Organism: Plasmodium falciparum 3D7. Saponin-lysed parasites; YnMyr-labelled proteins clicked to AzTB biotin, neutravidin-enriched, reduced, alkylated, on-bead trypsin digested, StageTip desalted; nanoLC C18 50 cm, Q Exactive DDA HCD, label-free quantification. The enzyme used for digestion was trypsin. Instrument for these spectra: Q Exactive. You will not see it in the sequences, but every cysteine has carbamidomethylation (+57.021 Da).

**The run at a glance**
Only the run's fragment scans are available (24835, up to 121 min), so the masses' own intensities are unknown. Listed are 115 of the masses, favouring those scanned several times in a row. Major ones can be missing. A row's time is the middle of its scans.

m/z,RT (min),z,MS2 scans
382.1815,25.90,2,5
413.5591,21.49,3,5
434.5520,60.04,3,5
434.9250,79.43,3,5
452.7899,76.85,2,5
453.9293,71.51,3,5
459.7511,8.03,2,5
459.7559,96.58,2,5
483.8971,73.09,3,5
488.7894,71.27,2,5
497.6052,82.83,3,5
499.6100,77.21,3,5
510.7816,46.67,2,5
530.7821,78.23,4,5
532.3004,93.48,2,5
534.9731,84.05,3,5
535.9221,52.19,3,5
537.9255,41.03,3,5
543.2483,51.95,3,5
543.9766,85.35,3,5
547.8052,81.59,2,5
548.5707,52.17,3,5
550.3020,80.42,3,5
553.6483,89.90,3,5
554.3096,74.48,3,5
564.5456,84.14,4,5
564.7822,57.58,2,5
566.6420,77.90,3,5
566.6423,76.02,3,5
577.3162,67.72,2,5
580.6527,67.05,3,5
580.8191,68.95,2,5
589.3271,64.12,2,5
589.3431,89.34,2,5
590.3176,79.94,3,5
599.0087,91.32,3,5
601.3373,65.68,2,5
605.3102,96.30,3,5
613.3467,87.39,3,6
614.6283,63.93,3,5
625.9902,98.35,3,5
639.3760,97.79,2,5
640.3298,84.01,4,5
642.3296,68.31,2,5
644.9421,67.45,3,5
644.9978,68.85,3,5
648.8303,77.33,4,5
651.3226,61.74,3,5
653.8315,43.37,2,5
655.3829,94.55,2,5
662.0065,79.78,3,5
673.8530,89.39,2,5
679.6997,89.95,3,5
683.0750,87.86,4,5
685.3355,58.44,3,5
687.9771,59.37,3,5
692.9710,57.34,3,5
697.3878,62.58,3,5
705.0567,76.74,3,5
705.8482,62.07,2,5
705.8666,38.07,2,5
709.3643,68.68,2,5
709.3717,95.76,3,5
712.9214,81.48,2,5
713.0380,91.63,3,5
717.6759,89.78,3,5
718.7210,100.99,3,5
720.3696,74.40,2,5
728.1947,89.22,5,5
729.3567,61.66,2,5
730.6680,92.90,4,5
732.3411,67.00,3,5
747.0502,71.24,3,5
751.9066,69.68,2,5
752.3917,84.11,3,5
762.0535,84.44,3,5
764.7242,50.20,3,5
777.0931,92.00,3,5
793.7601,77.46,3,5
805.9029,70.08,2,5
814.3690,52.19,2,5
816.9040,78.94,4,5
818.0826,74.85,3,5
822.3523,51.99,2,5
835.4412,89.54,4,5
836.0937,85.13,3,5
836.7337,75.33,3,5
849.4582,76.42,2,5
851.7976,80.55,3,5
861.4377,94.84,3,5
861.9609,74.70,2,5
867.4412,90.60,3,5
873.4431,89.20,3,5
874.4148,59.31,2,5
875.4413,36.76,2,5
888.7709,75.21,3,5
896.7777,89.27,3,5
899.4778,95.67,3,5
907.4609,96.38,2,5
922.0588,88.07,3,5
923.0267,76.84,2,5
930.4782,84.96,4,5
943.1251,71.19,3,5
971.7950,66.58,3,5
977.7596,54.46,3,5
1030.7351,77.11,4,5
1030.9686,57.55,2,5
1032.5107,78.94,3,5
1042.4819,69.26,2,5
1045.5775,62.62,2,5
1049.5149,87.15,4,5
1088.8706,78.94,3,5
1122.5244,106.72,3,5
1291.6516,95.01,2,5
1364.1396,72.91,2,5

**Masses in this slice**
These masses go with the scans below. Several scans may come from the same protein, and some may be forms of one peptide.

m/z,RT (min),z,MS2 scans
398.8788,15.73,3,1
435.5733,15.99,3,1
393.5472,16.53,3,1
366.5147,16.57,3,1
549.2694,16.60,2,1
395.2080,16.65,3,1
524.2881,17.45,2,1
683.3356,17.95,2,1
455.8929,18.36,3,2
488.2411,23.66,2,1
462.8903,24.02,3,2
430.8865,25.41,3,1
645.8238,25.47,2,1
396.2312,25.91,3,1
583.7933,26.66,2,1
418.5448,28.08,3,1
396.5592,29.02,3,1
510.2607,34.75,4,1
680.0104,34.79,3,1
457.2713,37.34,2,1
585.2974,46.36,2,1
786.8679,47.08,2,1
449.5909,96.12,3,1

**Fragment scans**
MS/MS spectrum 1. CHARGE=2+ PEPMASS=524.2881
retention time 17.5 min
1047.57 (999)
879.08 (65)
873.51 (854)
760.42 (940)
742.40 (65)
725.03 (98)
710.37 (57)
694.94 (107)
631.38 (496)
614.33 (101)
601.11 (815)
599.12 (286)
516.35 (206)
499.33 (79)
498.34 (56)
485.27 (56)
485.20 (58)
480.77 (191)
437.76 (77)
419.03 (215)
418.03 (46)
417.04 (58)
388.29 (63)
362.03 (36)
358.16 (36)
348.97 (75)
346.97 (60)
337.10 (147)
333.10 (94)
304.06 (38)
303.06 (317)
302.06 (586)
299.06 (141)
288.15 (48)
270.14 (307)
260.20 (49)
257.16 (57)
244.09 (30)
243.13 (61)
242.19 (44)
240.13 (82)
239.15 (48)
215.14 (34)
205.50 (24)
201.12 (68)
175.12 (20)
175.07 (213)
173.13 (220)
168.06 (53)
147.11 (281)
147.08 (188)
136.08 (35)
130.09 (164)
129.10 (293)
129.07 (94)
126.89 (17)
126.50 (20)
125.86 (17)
Assignments: y1 +K = 147.11, y2 +I = 260.20, y3 +K = 388.29, y4 +Q = 516.35, y5 +D = 631.38, y6 +E = 760.42, y7 +L = 873.51, y8++ +S = 480.77, b2 +SS = 175.07, b3 +L = 288.15, y1-H2O = 129.10, y1-NH3 = 130.09, y2-H2O = 242.19, y4-H2O = 498.34, y4-NH3 = 499.33, y6-H2O = 742.40, b3-H2O = 270.14, a2 = 147.08, precursor = 1047.57, int. SL-CO = 173.13, int. SL = 201.12, int. LE-CO = 215.14, int. LE = 243.13, int. DQ = 244.09, int. QK = 257.16, int. LED = 358.16, int. DQKI = 485.27
Peptide: SSLEDQKIK 0.99

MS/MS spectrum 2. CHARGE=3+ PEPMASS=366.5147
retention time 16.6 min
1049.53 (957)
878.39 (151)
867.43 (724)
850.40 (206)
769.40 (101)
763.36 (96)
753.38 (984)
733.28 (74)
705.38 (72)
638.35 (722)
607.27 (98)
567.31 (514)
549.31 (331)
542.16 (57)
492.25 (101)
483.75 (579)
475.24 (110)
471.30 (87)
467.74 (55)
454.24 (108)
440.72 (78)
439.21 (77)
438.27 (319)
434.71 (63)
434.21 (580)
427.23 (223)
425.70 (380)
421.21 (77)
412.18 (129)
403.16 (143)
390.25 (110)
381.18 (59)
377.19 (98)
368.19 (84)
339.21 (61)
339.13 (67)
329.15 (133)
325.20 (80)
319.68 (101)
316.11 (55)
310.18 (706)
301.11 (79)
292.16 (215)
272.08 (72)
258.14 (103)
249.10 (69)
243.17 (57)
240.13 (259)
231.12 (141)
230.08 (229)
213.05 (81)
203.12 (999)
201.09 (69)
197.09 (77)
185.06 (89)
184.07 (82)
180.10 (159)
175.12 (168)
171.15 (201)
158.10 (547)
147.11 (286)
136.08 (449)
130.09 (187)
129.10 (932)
Assignments: y1 +K = 147.11, y2 +Y = 310.18, y3 +K = 438.27, y4 +E = 567.31, y5 +A = 638.35, y5++ = 319.68, y6 +D = 753.38, y6++ = 377.19, y7 +N = 867.43, y7++ = 434.21, y8++ +V = 483.75, b2 +MV = 231.12, y1-H2O = 129.10, y1-NH3 = 130.09, y2-H2O = 292.16, y4-H2O = 549.31, y6-H2O++ = 368.19, y7-NH3 = 850.40, y7-NH3++ = 425.70, y8-NH3++ = 475.24, a2 = 203.12, int. AE = 201.09, int. ND = 230.08, int. EK-H2O = 240.13, int. EK = 258.14, int. NDA = 301.11, int. DAE = 316.11, int. VND = 329.15, int. EKY = 421.21, int. AEKY = 492.25, Imm-Y = 136.08
Peptide: MVNDAEKYK 0.99

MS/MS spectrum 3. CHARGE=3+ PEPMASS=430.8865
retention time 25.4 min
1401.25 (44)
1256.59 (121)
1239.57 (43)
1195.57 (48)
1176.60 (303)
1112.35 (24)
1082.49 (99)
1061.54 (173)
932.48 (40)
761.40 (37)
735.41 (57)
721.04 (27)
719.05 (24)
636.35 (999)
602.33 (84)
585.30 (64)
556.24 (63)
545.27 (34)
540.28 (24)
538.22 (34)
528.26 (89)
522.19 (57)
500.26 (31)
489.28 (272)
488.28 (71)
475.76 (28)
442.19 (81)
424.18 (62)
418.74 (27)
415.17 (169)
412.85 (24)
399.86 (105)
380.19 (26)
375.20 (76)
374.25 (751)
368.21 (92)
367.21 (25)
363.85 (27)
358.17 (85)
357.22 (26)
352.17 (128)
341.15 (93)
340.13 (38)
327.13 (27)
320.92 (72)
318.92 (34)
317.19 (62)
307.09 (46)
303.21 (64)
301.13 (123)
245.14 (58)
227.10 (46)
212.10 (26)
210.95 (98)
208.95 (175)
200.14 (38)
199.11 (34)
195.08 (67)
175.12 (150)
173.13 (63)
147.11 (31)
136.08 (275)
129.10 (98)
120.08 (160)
Assignments: y1 +R = 175.12, y2 +K = 303.21, y3 +A = 374.25, y4 +D = 489.28, y4++ = 245.14, y5 +F = 636.35, y6 +V = 735.41, y6++ = 368.21, y7++ +T = 418.74, y8++ +N = 475.76, y9++ +E = 540.28, y10 +P = 1176.60, b2 +NP = 212.10, b3 +E = 341.15, b5 +NT = 556.24, y3-NH3 = 357.22, y9-H2O = 1061.54, b2-NH3 = 195.08, b5-H2O = 538.22, int. PE-CO = 199.11, int. AK = 200.14, int. PE = 227.10, int. PENT = 442.19, Imm-F = 120.08
Peptide: NPENTVFDAKR 0.99

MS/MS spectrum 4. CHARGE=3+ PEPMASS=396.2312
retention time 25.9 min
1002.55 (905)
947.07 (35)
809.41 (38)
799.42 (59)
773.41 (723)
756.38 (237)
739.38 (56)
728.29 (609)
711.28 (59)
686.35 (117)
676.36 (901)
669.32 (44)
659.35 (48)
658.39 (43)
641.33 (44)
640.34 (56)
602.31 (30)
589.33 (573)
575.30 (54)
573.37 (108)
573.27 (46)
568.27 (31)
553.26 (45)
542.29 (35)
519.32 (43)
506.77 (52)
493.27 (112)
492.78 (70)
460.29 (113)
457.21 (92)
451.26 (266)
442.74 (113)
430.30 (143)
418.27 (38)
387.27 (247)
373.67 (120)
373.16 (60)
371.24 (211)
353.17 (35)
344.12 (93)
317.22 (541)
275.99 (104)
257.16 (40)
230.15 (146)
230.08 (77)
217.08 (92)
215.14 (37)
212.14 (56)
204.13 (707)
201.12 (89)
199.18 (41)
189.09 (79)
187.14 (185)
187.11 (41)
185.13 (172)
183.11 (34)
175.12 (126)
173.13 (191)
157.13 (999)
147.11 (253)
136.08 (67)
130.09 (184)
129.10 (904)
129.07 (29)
Assignments: y1 +K = 147.11, y2 +G = 204.13, y3 +L = 317.22, y4 +L = 430.30, y6 +NN = 658.39, y7 +D = 773.41, y8++ +K = 451.26, y9 +T = 1002.55, b2 +AL = 185.13, y1-H2O = 129.10, y1-NH3 = 130.09, y2-NH3 = 187.11, y7-NH3 = 756.38, y8-NH3++ = 442.74, y9-H2O++ = 492.78, y9-NH3++ = 493.27, b7-H2O = 739.38, a2 = 157.13, int. LT-CO = 187.14, int. TK-H2O = 212.14, int. LT = 215.14, int. DN = 230.08, int. TK = 230.15, int. DNN = 344.12, int. DNNL = 457.21
Peptide: ALTKDNNLLGK 0.99

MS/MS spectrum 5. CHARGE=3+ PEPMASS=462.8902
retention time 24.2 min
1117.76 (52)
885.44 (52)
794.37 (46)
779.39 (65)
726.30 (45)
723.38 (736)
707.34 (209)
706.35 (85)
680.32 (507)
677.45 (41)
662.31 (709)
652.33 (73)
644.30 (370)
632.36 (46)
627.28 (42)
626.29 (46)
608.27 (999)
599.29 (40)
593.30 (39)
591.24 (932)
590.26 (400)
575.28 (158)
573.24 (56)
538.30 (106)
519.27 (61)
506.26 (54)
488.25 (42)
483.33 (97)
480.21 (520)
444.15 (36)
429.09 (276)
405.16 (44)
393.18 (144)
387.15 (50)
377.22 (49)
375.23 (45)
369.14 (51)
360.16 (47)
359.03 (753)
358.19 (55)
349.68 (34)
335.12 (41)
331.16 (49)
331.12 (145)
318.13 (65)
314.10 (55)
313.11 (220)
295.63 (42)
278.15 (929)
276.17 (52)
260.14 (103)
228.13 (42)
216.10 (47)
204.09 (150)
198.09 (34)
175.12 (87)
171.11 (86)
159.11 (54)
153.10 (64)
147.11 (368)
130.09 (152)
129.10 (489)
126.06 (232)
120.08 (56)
Assignments: y1 +K = 147.11, y2 +M = 278.15, y3 +D = 393.18, y4 +S = 480.21, y5 +Q = 608.27, y6 +V = 707.34, y7 +S = 794.37, b2 +KF = 276.17, b3 +T = 377.22, b4 +E = 506.26, b5 +S = 593.30, b6 +S = 680.32, b7 +V = 779.39, y1-H2O = 129.10, y1-NH3 = 130.09, y2-H2O = 260.14, y5-H2O = 590.26, y5-NH3 = 591.24, y5-H2O++ = 295.63, b4-H2O = 488.25, b5-H2O = 575.28, b6-H2O = 662.31, a6 = 652.33, int. QS-H2O = 198.09, int. QS = 216.10, int. VQ = 228.13, int. QSD-H2O = 313.11, int. TES = 318.13, int. QSD = 331.12, int. TESS = 405.16, Imm-F = 120.08
Peptide: KFTESSVQSDMK 0.99

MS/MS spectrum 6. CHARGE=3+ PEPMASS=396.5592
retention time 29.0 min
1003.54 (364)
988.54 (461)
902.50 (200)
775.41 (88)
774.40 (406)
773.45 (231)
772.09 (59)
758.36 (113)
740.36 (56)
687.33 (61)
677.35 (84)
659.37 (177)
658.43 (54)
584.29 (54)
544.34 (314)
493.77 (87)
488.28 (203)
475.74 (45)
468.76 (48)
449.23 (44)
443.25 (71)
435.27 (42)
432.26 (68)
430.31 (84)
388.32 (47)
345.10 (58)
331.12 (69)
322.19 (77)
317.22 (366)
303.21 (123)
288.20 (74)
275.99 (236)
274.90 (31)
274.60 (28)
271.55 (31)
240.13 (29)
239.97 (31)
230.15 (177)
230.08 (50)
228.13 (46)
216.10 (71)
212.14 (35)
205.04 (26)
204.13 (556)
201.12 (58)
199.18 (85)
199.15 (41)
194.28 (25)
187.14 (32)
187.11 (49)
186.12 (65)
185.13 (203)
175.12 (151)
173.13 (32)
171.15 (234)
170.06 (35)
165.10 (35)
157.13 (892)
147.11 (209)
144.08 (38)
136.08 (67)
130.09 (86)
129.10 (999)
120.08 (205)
Against scan 4, this peptide measures about 0.98 Da heavier. Recurring here: that scan's b2, y1, y2, y3 and y4. Shifted by that mass: that scan's y6 to 659.37, y7 to 774.40, y9 to 1003.54.
Assignments: y1 +K = 147.11, y2 +G = 204.13, y3 +L = 317.22, y4 +L = 430.31, y5 +N = 544.34, y6 +N[Deamidated] = 659.37, y7 +D = 774.40, y8 +K = 902.50, y9 +T = 1003.54, b2 +AL = 185.13, b7 = 758.36, y1-H2O = 129.10, y1-NH3 = 130.09, y2-H2O = 186.12, y2-NH3 = 187.11, y9-NH3++ = 493.77, b7-H2O = 740.36, a2 = 157.13, int. TK-H2O = 212.14, int. NL = 228.13, int. N[Deamidated]N = 230.08, int. TK = 230.15, int. DN[Deamidated]N = 345.10
Peptide: ALTKDN[Deamidated]NLLGK 0.95

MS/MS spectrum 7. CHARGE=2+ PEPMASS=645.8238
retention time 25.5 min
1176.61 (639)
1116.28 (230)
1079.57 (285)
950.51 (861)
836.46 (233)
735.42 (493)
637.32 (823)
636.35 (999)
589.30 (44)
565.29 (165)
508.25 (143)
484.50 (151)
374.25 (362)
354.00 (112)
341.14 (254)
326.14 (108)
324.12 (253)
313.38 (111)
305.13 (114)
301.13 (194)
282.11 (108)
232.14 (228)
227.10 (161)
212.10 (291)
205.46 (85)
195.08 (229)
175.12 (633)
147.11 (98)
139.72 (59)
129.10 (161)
Same neutral mass as scan 3, in a different charge state and at about the same time. Shared peaks include scan 3's b2, b3, y1, y3, y5, y6 and y10.
Assignments: y1 +R = 175.12, y3 +AK = 374.25, y5 +FD = 636.35, y6 +V = 735.42, y7 +T = 836.46, y8 +N = 950.51, y9 +E = 1079.57, y10 +P = 1176.61, b2 +NP = 212.10, b3 +E = 341.14, b2-NH3 = 195.08, b3-NH3 = 324.12, precursor-NH3++ = 637.32, int. PE = 227.10
Peptide: NPENTVFDAKR 0.99

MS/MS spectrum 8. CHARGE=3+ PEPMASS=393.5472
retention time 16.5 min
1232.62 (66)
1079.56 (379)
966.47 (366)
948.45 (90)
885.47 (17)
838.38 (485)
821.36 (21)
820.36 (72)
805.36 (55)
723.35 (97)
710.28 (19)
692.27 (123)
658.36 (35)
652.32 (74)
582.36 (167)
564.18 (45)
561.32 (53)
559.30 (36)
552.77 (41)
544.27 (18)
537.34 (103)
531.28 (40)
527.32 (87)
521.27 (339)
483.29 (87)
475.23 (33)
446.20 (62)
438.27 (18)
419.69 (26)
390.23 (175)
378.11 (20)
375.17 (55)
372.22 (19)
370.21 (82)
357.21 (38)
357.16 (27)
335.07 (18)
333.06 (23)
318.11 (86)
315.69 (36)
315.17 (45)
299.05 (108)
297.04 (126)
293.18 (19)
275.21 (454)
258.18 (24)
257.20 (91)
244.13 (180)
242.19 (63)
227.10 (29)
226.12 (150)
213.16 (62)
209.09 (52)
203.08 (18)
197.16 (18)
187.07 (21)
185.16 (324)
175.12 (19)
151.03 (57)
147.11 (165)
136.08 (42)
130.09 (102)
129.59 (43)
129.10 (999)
Assignments: y1 +K = 147.11, y2 +K = 275.21, y3 +D = 390.23, y4 +M = 521.27, y5 +M = 652.32, y6 +A = 723.35, y7 +D = 838.38, y7++ = 419.69, y8 +K = 966.47, y9 +L = 1079.56, b2 +VL = 213.16, b5 +KDA = 527.32, b6 +M = 658.36, y1-H2O = 129.10, y1-NH3 = 130.09, y2-H2O = 257.20, y2-NH3 = 258.18, y2-NH3++ = 129.59, y3-H2O = 372.22, y7-H2O = 820.36, y7-NH3 = 821.36, y8-NH3++ = 475.23, y9-H2O++ = 531.28, b4-H2O = 438.27, a2 = 185.16, int. DA = 187.07, int. AM = 203.08, int. LK = 242.19, int. KD = 244.13, int. KDA = 315.17, int. DAM = 318.11, int. LKD = 357.21, int. MDK = 375.17, int. MMD = 378.11, int. KDAM = 446.20
Peptide: VLKDAMMDKK 0.99

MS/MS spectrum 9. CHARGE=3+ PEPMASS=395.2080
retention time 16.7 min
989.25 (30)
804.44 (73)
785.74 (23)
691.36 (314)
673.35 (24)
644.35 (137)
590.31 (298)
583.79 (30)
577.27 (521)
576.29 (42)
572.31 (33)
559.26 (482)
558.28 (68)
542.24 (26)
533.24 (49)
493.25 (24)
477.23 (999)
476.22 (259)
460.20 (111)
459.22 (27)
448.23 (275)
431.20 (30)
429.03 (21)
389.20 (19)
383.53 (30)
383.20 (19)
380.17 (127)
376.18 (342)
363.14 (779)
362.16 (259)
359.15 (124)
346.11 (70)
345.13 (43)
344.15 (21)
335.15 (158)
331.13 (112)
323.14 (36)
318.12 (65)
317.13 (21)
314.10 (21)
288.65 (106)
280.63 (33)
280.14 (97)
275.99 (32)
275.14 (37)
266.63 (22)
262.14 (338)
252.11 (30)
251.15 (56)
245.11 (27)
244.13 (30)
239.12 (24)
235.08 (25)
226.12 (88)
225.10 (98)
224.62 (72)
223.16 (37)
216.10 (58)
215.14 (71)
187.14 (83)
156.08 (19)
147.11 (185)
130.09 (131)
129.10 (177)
Assignments: y1 +K = 147.11, y2 +D = 262.14, y3 +N = 376.18, y4 +T = 477.23, y4++ = 239.12, y5 +I = 590.31, y6 +T = 691.36, y7 +I = 804.44, b3 +QNH = 380.17, b4 +I = 493.25, y1-H2O = 129.10, y1-NH3 = 130.09, y2-H2O = 244.13, y2-NH3 = 245.11, y3-NH3 = 359.15, y4-H2O = 459.22, y4-NH3 = 460.20, y5-H2O = 572.31, y6-H2O = 673.35, b2-H2O = 225.10, b3-H2O = 362.16, b3-NH3 = 363.14, b4-NH3 = 476.22, b5-H2O = 576.29, b5-NH3 = 577.27, b5-H2O++ = 288.65, precursor-H2O+++ = 389.20, int. IT-CO = 187.14, int. IT = 215.14, int. TN = 216.10, int. HI-CO = 223.16, int. HI = 251.15, int. NH = 252.11, int. TND = 331.13
Peptide: QNHITITNDK 0.99

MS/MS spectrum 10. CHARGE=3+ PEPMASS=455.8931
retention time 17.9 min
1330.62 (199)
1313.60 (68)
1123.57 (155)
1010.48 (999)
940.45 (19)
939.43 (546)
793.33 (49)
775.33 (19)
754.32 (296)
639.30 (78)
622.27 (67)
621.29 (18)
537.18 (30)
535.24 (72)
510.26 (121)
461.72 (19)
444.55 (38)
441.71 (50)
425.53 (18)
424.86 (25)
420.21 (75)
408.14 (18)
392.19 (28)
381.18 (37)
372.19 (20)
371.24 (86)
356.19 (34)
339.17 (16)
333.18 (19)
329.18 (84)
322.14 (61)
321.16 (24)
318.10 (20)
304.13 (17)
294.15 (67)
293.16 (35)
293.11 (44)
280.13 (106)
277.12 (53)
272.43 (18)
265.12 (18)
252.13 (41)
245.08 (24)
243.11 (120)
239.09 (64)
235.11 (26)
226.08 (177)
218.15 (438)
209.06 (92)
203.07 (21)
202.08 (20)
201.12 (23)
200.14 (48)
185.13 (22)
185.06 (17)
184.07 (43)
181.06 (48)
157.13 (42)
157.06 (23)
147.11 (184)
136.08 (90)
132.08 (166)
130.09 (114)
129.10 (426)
Assignments: y1 +K = 147.11, y2 +A = 218.15, y4 +YE = 510.26, y5 +E = 639.30, y6 +D = 754.32, y7++ +K = 441.71, y8 +G = 939.43, y9 +A = 1010.48, y10 +L = 1123.57, b2 +NQ = 243.11, b3 +L = 356.19, y1-H2O = 129.10, y1-NH3 = 130.09, y2-H2O = 200.14, y2-NH3 = 201.12, y3-H2O = 329.18, y5-H2O = 621.29, y5-NH3 = 622.27, y8-NH3++ = 461.72, b2-NH3 = 226.08, b3-NH3 = 339.17, int. LA-CO = 157.13, int. LA = 185.13, int. DE = 245.08, int. EY-CO = 265.12, int. EY = 293.11, int. AGKD = 372.19, int. DEY = 408.14, int. DEYE = 537.18, Imm-Y = 136.08
Peptide: NQLAGKDEYEAK 0.99

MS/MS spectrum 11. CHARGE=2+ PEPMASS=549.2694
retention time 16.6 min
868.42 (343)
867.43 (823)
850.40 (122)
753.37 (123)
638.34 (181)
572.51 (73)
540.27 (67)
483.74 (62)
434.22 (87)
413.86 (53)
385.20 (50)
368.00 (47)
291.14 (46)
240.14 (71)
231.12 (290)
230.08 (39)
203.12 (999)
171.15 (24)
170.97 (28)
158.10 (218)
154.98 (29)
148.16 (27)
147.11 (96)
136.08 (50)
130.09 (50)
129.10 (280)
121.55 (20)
The same neutral mass as scan 2, in a different charge state and at about the same time. Shared peaks include scan 2's b2, y1, y5, y6, y7, y7++ and y8++.
Assignments: y1 +K = 147.11, y5 = 638.34, y6 +D = 753.37, y7 +N = 867.43, y7++ = 434.22, y8++ +V = 483.74, b2 +MV = 231.12, y1-H2O = 129.10, y1-NH3 = 130.09, y7-NH3 = 850.40, a2 = 203.12, precursor-H2O++ = 540.27, int. ND = 230.08, Imm-Y = 136.08
Peptide: MVNDAEKYK 0.98

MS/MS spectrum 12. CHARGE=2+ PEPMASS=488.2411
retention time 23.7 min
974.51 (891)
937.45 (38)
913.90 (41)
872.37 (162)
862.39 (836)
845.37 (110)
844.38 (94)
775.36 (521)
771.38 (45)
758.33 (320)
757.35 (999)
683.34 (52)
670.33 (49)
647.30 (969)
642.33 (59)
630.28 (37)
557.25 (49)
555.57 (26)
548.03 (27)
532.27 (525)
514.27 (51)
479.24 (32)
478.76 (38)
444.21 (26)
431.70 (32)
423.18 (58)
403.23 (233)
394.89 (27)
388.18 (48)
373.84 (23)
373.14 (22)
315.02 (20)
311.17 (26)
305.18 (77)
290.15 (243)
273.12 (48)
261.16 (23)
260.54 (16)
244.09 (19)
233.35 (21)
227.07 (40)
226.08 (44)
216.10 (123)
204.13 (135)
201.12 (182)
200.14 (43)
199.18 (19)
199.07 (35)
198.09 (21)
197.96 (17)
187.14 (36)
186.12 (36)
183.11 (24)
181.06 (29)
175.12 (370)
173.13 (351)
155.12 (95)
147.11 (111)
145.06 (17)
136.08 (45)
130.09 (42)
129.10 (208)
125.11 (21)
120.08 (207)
Assignments: y1 +R = 175.12, y2 +D = 290.15, y3 +I = 403.23, y4 +E = 532.27, y5 +D = 647.30, y6 +Q = 775.36, y6++ = 388.18, y7 +S = 862.39, y7++ = 431.70, b2 +LS = 201.12, b4 +QD = 444.21, y2-NH3 = 273.12, y4-H2O = 514.27, y6-H2O = 757.35, y6-NH3 = 758.33, y7-H2O = 844.38, y7-NH3++ = 423.18, b2-H2O = 183.11, b3-H2O = 311.17, a2 = 173.13, precursor-H2O++ = 479.24, int. SQ-H2O = 198.09, int. SQ = 216.10, int. QD = 244.09, int. QDE = 373.14
Peptide: LSQDEIDR 0.99

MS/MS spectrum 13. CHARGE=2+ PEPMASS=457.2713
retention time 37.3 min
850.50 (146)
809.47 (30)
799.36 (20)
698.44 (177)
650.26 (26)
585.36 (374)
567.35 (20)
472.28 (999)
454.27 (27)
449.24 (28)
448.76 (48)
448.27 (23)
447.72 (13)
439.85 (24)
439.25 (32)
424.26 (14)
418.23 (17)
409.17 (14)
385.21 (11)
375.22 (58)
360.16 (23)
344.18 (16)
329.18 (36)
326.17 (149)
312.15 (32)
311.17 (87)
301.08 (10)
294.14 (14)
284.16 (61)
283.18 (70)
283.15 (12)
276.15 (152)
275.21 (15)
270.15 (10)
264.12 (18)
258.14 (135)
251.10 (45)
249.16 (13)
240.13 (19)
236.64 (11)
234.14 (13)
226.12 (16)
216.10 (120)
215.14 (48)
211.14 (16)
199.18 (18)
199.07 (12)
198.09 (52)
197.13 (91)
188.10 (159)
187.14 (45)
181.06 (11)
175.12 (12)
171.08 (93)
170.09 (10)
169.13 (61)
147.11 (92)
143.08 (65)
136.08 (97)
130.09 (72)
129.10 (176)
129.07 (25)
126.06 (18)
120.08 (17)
Assignments: y1 +K = 147.11, y2 +E = 276.15, y3 +V = 375.22, y4 +P = 472.28, y4++ = 236.64, y5 +I = 585.36, y6 +L = 698.44, b2 +NT = 216.10, b3 +L = 329.18, y1-H2O = 129.10, y1-NH3 = 130.09, y2-H2O = 258.14, y4-H2O = 454.27, y5-H2O = 567.35, b2-H2O = 198.09, b2-NH3 = 199.07, b3-H2O = 311.17, b3-NH3 = 312.15, b4-H2O = 424.26, a2 = 188.10, precursor-H2O++ = 448.27, precursor-NH3++ = 448.76, int. PV-CO = 169.13, int. TL-CO = 187.14, int. PV = 197.13, int. IP = 211.14, int. TL = 215.14, int. PVE = 326.17, int. IPVE = 439.25
Peptide: NTLIPVEK 0.99

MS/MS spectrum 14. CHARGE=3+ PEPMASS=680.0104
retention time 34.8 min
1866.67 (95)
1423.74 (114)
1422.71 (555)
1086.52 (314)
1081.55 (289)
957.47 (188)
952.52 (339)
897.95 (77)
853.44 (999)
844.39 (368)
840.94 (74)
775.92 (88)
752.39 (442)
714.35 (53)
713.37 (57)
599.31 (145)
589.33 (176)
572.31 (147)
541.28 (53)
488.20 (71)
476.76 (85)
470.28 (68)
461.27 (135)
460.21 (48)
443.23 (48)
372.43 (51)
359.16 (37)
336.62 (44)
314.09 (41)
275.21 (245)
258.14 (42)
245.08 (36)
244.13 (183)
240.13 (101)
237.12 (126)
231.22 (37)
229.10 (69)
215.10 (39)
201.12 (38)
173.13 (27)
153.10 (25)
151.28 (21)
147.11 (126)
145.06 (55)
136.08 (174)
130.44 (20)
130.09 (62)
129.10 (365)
Assignments: y1 +K = 147.11, y2 +K = 275.21, y4 +GE = 461.27, y5 +Q = 589.33, y6 +Y = 752.39, y7 +T = 853.44, y8 +V = 952.52, y8++ = 476.76, y9 +E = 1081.55, y9++ = 541.28, y12 +PMI = 1422.71, y13++ +K = 775.92, y15++ +DE = 897.95, b2 +SG = 145.06, b3 +V = 244.13, b4 +D = 359.16, b5 +E = 488.20, b8 +KPM = 844.39, b9 +I = 957.47, b10 +E = 1086.52, y1-NH3 = 130.09, y5-NH3 = 572.31, int. VT-CO = 173.13, int. VT = 201.12, int. VD = 215.10, int. PM = 229.10, int. EK-H2O = 240.13, int. DE = 245.08, int. EK = 258.14, int. QGEK = 443.23, int. KPMI = 470.28, Imm-Y = 136.08
Peptide: SGVDEKPMIEVTYQGEKK 0.99

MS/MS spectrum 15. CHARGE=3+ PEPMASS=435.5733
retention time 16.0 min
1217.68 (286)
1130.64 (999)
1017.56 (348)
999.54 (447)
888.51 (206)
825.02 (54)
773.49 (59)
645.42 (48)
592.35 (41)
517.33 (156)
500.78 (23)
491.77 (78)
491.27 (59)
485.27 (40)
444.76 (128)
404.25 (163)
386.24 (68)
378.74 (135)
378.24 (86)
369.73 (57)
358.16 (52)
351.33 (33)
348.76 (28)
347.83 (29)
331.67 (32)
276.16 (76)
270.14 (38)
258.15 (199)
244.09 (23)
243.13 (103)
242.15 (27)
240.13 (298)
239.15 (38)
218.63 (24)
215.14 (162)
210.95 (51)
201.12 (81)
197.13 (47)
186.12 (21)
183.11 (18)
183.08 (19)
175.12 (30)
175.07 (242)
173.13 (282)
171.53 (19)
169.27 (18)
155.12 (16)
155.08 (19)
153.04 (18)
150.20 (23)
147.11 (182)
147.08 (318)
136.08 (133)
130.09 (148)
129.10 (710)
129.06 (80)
Relative to scan 1, the neutral mass is about 257.14 Da heavier. Shared peaks include scan 1's b2 and y1. Shifted by that mass: scan 1's y2 to 517.33 (y4 here), y3 to 645.42 (y5 here), y4 to 773.49 (y6 here), y5 to 888.51 (y7 here), y6 to 1017.56 (y8 here).
Assignments: y1 +K = 147.11, y2 +E = 276.16, y3 +K = 404.25, y4 +I = 517.33, y5 +K = 645.42, y6 +Q = 773.49, y7 +D = 888.51, y7++ = 444.76, y8 +E = 1017.56, y9 +L = 1130.64, y10 +S = 1217.68, b2 +SS = 175.07, y1-H2O = 129.10, y1-NH3 = 130.09, y2-H2O = 258.15, y3-H2O = 386.24, y6-H2O++ = 378.24, y6-NH3++ = 378.74, y8-H2O = 999.54, b3-H2O = 270.14, a2 = 147.08, int. SL-CO = 173.13, int. SL-H2O = 183.11, int. SL = 201.12, int. LE-CO = 215.14, int. LE = 243.13, int. DQ = 244.09, int. LED = 358.16, int. DQKI = 485.27
Peptide: SSLEDQKIKEK 0.99

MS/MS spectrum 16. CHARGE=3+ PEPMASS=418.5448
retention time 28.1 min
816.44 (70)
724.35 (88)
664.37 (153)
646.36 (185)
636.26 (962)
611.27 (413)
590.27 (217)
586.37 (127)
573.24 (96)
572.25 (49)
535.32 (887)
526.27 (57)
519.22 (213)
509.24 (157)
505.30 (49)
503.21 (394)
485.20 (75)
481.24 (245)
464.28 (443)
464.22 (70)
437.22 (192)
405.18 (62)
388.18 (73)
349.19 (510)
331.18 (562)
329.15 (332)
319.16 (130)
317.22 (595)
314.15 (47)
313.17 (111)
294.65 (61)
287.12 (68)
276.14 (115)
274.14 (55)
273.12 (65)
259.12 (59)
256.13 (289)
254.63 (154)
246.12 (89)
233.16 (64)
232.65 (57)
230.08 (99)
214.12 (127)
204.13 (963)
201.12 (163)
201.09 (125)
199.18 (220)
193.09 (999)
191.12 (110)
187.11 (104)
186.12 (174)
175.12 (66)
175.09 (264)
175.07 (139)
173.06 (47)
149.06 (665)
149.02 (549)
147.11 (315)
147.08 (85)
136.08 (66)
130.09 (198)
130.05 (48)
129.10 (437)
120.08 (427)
Assignments: y1 +K = 147.11, y2 +G = 204.13, y3 +L = 317.22, y4 +F = 464.28, y4++ = 232.65, y5 +A = 535.32, y6 +E = 664.37, b2 +M[Oxidation]K = 276.14, b3 +E = 405.18, b4 +N = 519.22, b5 +A = 590.27, y1-H2O = 129.10, y1-NH3 = 130.09, y2-H2O = 186.12, y2-NH3 = 187.11, y6-H2O = 646.36, y9-NH3++ = 481.24, b5-H2O = 572.25, b5-NH3 = 573.24, b5-NH3++ = 287.12, Imm-F = 120.08
Peptide: M[Oxidation]KENAEAFLGK 0.99

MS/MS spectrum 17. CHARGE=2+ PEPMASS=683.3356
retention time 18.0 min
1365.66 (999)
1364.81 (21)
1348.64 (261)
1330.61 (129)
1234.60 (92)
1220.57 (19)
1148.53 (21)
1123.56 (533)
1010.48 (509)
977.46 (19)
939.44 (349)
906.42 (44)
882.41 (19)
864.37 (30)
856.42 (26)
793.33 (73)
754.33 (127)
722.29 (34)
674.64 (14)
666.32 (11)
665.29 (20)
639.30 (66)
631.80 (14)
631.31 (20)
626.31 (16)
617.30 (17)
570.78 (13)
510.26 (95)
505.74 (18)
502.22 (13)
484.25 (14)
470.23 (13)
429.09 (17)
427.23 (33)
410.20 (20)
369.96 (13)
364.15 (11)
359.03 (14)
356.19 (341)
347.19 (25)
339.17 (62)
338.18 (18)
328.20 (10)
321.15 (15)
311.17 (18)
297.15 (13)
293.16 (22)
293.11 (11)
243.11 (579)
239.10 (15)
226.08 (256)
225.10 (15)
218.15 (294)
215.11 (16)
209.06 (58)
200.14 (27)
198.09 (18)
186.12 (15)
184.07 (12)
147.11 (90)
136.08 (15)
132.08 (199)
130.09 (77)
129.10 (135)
The same neutral mass as scan 10, in a different charge state and at about the same time. The peaks in common include scan 10's y1, y2, y4, y5, y6, y8, y9 and y10.
Assignments: y1 +K = 147.11, y2 +A = 218.15, y3 +E = 347.19, y4 +Y = 510.26, y5 +E = 639.30, y6 +D = 754.33, y7 +K = 882.41, y8 +G = 939.44, y8++ = 470.23, y9 +A = 1010.48, y9++ = 505.74, y10 +L = 1123.56, y11++ +Q = 626.31, b2 +NQ = 243.11, b3 +L = 356.19, b4 +A = 427.23, b5 +G = 484.25, b8 +KDE = 856.42, b10 +YE = 1148.53, y1-NH3 = 130.09, y2-H2O = 200.14, y11-NH3 = 1234.60, y11-H2O++ = 617.30, b2-H2O = 225.10, b2-NH3 = 226.08, b3-H2O = 338.18, b3-NH3 = 339.17, b4-NH3 = 410.20, a2 = 215.11, a3 = 328.20, precursor = 1365.66, int. GK = 186.12, int. EY = 293.11, int. YEA = 364.15, Imm-Y = 136.08
Peptide: NQLAGKDEYEAK 0.99

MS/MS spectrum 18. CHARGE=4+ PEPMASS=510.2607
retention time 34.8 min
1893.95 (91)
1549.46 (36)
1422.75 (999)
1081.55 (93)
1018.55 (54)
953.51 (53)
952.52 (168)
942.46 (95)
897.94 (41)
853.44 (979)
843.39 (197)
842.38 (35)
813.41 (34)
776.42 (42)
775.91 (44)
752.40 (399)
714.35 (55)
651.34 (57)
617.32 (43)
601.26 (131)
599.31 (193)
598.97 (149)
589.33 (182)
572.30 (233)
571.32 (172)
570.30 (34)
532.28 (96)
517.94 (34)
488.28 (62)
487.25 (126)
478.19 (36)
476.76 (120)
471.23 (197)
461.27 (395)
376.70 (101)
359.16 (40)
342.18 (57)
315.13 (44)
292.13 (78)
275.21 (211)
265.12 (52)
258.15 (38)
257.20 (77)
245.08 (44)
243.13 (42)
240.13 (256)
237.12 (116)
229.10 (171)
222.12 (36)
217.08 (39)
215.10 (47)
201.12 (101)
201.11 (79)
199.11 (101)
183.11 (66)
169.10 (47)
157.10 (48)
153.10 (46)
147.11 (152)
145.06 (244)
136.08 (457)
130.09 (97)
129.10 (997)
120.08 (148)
Same neutral mass as scan 14, in a different charge state and at about the same time. Recurring here: that scan's y5, y6, y7, y8, y8++, y9, y13++ and y15++.
Assignments: y1 +K = 147.11, y2 +K = 275.21, y4 +GE = 461.27, y5 +Q = 589.33, y6 +Y = 752.40, y6++ = 376.70, y7 +T = 853.44, y8 +V = 952.52, y8++ = 476.76, y9 +E = 1081.55, y12 +PMI = 1422.75, y13++ +K = 775.91, y15++ +DE = 897.94, y15+++ = 598.97, y16 +V = 1893.95, b2 +SG = 145.06, b4 +VD = 359.16, y1-H2O = 129.10, y1-NH3 = 130.09, y2-H2O = 257.20, y5-H2O = 571.32, y5-NH3 = 572.30, y9-H2O++ = 532.28, int. GV = 157.10, int. VT-H2O = 183.11, int. PM-CO = 201.11, int. VT = 201.12, int. VD = 215.10, int. DE-CO = 217.08, int. PM = 229.10, int. TY-CO = 237.12, int. EK-H2O = 240.13, int. IE = 243.13, int. DE = 245.08, int. EK = 258.15, int. TY = 265.12, int. YQ = 292.13, int. QGE = 315.13, int. PMI = 342.18, int. PMIE = 471.23, int. YQGE = 478.19, int. PMIEV = 570.30, Imm-Y = 136.08
Peptide: SGVDEKPMIEVTYQGEKK 0.99

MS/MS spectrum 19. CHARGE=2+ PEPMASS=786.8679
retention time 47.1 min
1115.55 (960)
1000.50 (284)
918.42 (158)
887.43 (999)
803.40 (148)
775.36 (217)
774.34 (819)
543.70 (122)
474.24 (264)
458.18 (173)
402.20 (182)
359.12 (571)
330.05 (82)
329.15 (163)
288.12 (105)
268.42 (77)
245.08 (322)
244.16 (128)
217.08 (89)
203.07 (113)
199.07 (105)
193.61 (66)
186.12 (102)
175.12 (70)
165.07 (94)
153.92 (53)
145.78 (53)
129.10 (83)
Assignments: y1 +R = 175.12, y4 +QGN = 474.24, y7 +AND = 774.34, y8 +I = 887.43, y9 +I = 1000.50, y10 +D = 1115.55, b2 +N[Deamidated]E = 245.08, b3 +N = 359.12, b4 +V = 458.18, a2 = 217.08, int. NVD = 329.15
Peptide: N[Deamidated]ENVDIIANDQGNR 0.95

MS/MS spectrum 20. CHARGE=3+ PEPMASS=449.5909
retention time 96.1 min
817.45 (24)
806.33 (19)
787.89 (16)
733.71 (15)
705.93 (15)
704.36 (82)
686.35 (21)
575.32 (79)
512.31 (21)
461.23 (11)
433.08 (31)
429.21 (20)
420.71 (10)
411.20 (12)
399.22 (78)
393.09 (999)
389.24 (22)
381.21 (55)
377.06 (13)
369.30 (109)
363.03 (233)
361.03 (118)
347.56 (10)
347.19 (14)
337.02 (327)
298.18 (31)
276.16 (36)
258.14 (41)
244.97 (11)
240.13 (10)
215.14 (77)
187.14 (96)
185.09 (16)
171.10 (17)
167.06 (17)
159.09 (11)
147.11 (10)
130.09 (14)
Assignments: y1 +K = 147.11, y2 +E = 276.16, y3 +L = 389.24, y4 +W = 575.32, y5 +E = 704.36, y6 +L = 817.45, b2 +TI = 215.14, y1-NH3 = 130.09, y2-H2O = 258.14, y5-H2O = 686.35, b3-H2O = 298.18, b4-H2O = 399.22, b5-H2O = 512.31, a2 = 187.14, int. LEW-H2O = 411.20, int. LEW = 429.21, Imm-W = 159.09
Peptide: TITTILEWLEK 0.99

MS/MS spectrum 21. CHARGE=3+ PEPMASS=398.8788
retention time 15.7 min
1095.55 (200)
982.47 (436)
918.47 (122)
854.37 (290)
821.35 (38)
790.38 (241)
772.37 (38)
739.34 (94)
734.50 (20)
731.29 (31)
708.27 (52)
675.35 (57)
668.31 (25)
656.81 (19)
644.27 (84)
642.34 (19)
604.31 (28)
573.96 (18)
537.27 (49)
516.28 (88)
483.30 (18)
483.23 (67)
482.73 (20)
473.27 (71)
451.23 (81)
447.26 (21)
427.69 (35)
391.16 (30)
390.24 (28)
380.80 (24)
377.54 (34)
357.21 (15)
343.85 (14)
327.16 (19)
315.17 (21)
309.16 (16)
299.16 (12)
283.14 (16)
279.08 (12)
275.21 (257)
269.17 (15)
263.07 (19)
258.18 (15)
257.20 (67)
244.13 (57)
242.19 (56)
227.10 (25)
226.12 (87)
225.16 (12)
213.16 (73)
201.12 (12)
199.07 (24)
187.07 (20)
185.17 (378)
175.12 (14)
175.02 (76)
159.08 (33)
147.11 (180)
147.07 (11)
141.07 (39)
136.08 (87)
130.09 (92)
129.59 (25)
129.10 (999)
Against scan 8, this peptide measures about 15.99 Da heavier. Shared peaks include that scan's b2, y1, y2 and y3. Shifted by that mass, divided by the ion's charge: scan 8's y4 to 537.27, y5 to 668.31, y6 to 739.34, y7 to 854.37, y7++ to 427.69.
Assignments: y1 +K = 147.11, y2 +K = 275.21, y3 +D = 390.24, y4 +M[Oxidation] = 537.27, y5 +M = 668.31, y6 +A = 739.34, y7 +D = 854.37, y7++ = 427.69, y8 +K = 982.47, y9 +L = 1095.55, b2 +VL = 213.16, y1-H2O = 129.10, y1-NH3 = 130.09, y2-H2O = 257.20, y2-NH3 = 258.18, y2-NH3++ = 129.59, y4-CH4SO = 473.27, y5-CH4SO = 604.31, y6-CH4SO = 675.35, y7-CH4SO = 790.38, y8-CH4SO = 918.47, y8-H2O++ = 482.73, y8-NH3++ = 483.23, a2 = 185.17, precursor-CH4SO+++ = 377.54, int. DA-CO = 159.08, int. DA = 187.07, int. LK = 242.19, int. KD = 244.13, int. M[Oxidation]D = 263.07, int. MM[Oxidation] = 279.08, int. KDA = 315.17, int. LKD = 357.21, int. M[Oxidation]DK = 391.16
Peptide: VLKDAMM[Oxidation]DKK 0.95

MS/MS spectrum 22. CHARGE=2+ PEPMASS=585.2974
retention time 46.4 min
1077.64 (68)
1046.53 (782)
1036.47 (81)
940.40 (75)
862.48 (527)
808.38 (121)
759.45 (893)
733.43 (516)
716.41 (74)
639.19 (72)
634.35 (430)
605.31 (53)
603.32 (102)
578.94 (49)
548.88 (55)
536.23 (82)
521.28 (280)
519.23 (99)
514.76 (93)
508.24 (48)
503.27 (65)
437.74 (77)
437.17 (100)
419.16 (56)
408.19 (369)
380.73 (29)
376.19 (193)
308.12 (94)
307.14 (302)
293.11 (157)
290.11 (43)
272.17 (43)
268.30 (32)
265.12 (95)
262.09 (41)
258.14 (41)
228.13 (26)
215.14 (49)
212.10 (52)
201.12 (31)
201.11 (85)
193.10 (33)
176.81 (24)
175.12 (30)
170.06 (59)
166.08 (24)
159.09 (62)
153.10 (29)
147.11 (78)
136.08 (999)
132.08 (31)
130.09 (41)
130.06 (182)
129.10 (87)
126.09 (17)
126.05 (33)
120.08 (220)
Assignments: y1 +K = 147.11, y2 +C = 307.14, y3 +T = 408.19, y4 +L = 521.28, y5 +I = 634.35, y6 +V = 733.43, y7 +E = 862.48, b3 +SGY = 308.12, b4 +E = 437.17, b5 +V = 536.23, y1-H2O = 129.10, y1-NH3 = 130.09, y4-H2O = 503.27, y6-NH3 = 716.41, b3-H2O = 290.11, b4-H2O = 419.16, a5 = 508.24, int. LT = 215.14, int. TC = 262.09, int. YE-CO = 265.12, int. YE = 293.11, Imm-Y = 136.08
Peptide: SGYEVILTCK 0.99

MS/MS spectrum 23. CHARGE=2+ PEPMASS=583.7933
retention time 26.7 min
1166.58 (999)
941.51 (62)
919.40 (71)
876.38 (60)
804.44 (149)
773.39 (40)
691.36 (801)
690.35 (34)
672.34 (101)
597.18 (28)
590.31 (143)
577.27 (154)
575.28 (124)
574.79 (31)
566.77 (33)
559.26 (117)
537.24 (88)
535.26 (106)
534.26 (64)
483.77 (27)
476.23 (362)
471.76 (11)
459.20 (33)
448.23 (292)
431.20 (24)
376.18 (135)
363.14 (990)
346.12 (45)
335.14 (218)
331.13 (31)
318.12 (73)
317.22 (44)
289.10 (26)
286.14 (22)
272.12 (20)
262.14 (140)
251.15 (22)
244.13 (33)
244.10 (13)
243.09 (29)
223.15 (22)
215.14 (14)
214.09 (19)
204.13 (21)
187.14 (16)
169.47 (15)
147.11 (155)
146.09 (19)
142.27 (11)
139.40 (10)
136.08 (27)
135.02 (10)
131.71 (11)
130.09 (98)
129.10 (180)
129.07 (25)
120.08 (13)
Compared with scan 9, the neutral mass is about 17.03 Da lighter. Shared peaks include scan 9's y1, y2, y3, y5, y6 and y7. Shifted by that mass: that scan's b3 to 363.14, b4 to 476.23.
Assignments: y1 +K = 147.11, y2 +D = 262.14, y3 +N = 376.18, y5 +IT = 590.31, y6 +T = 691.36, y7 +I = 804.44, y8 +H = 941.51, b3 +[Gln->pyro-Glu]-QNH = 363.14, b4 +I = 476.23, b5 +T = 577.27, b6 +I = 690.35, y1-H2O = 129.10, y1-NH3 = 130.09, y2-H2O = 244.13, b3-NH3 = 346.12, b4-NH3 = 459.20, b5-H2O = 559.26, b6-H2O = 672.34, b7-H2O = 773.39, a3 = 335.14, a4 = 448.23, precursor-H2O++ = 574.79, precursor-NH3++ = 575.28, precursor = 1166.58, int. IT-CO = 187.14, int. IT = 215.14, int. TND = 331.13
Peptide: [Gln->pyro-Glu]-QNHITITNDK 0.99

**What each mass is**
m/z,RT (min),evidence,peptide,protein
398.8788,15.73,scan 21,VLKDAMM[Oxidation]DKK,Heat shock 70 kDa protein (P11144)
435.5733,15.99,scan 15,SSLEDQKIKEK,Heat shock 70 kDa protein (P11144)
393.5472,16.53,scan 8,VLKDAMMDKK,Heat shock 70 kDa protein (P11144)
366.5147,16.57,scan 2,MVNDAEKYK,Heat shock 70 kDa protein (P11144)
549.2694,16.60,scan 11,MVNDAEKYK,Heat shock 70 kDa protein (P11144)
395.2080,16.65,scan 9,QNHITITNDK,Heat shock 70 kDa protein (P11144)
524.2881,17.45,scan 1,SSLEDQKIK,Heat shock 70 kDa protein (P11144)
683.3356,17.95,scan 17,NQLAGKDEYEAK,Heat shock 70 kDa protein (P11144)
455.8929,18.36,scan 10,NQLAGKDEYEAK,Heat shock 70 kDa protein (P11144)
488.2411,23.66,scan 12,LSQDEIDR,Heat shock 70 kDa protein (P11144)
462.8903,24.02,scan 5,KFTESSVQSDMK,Heat shock 70 kDa protein (P11144)
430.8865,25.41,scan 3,NPENTVFDAKR,Heat shock 70 kDa protein (P11144)
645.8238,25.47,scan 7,NPENTVFDAKR,Heat shock 70 kDa protein (P11144)
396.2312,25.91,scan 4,ALTKDNNLLGK,Heat shock 70 kDa protein (P11144)
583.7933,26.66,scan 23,[Gln->pyro-Glu]-QNHITITNDK,Heat shock 70 kDa protein (P11144)
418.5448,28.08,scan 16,M[Oxidation]KENAEAFLGK,Heat shock 70 kDa protein (P11144)
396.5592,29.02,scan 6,ALTKDN[Deamidated]NLLGK,Heat shock 70 kDa protein (P11144)
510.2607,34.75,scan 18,SGVDEKPMIEVTYQGEKK,Heat shock 70 kDa protein (P11144)
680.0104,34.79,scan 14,SGVDEKPMIEVTYQGEKK,Heat shock 70 kDa protein (P11144)
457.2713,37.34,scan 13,NTLIPVEK,a variant or close relative of Heat shock 70 kDa protein (P11144)
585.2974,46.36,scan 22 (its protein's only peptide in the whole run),SGYEVILTCK,Surface-related antigen SRA (Q8ILF1) (rests on one peptide)
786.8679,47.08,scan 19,N[Deamidated]ENVDIIANDQGNR,Heat shock 70 kDa protein (P11144)
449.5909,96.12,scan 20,TITTILEWLEK,Heat shock 70 kDa protein (P11144)

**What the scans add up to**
- Scans 1, 2, 3, 4, 5, 6, 7, 8, 9, 10, 11, 12, 13, 14, 15, 16, 17, 18, 19, 20, 21 and 23: 15 peptides of Heat shock 70 kDa protein (P11144) or of its close relatives.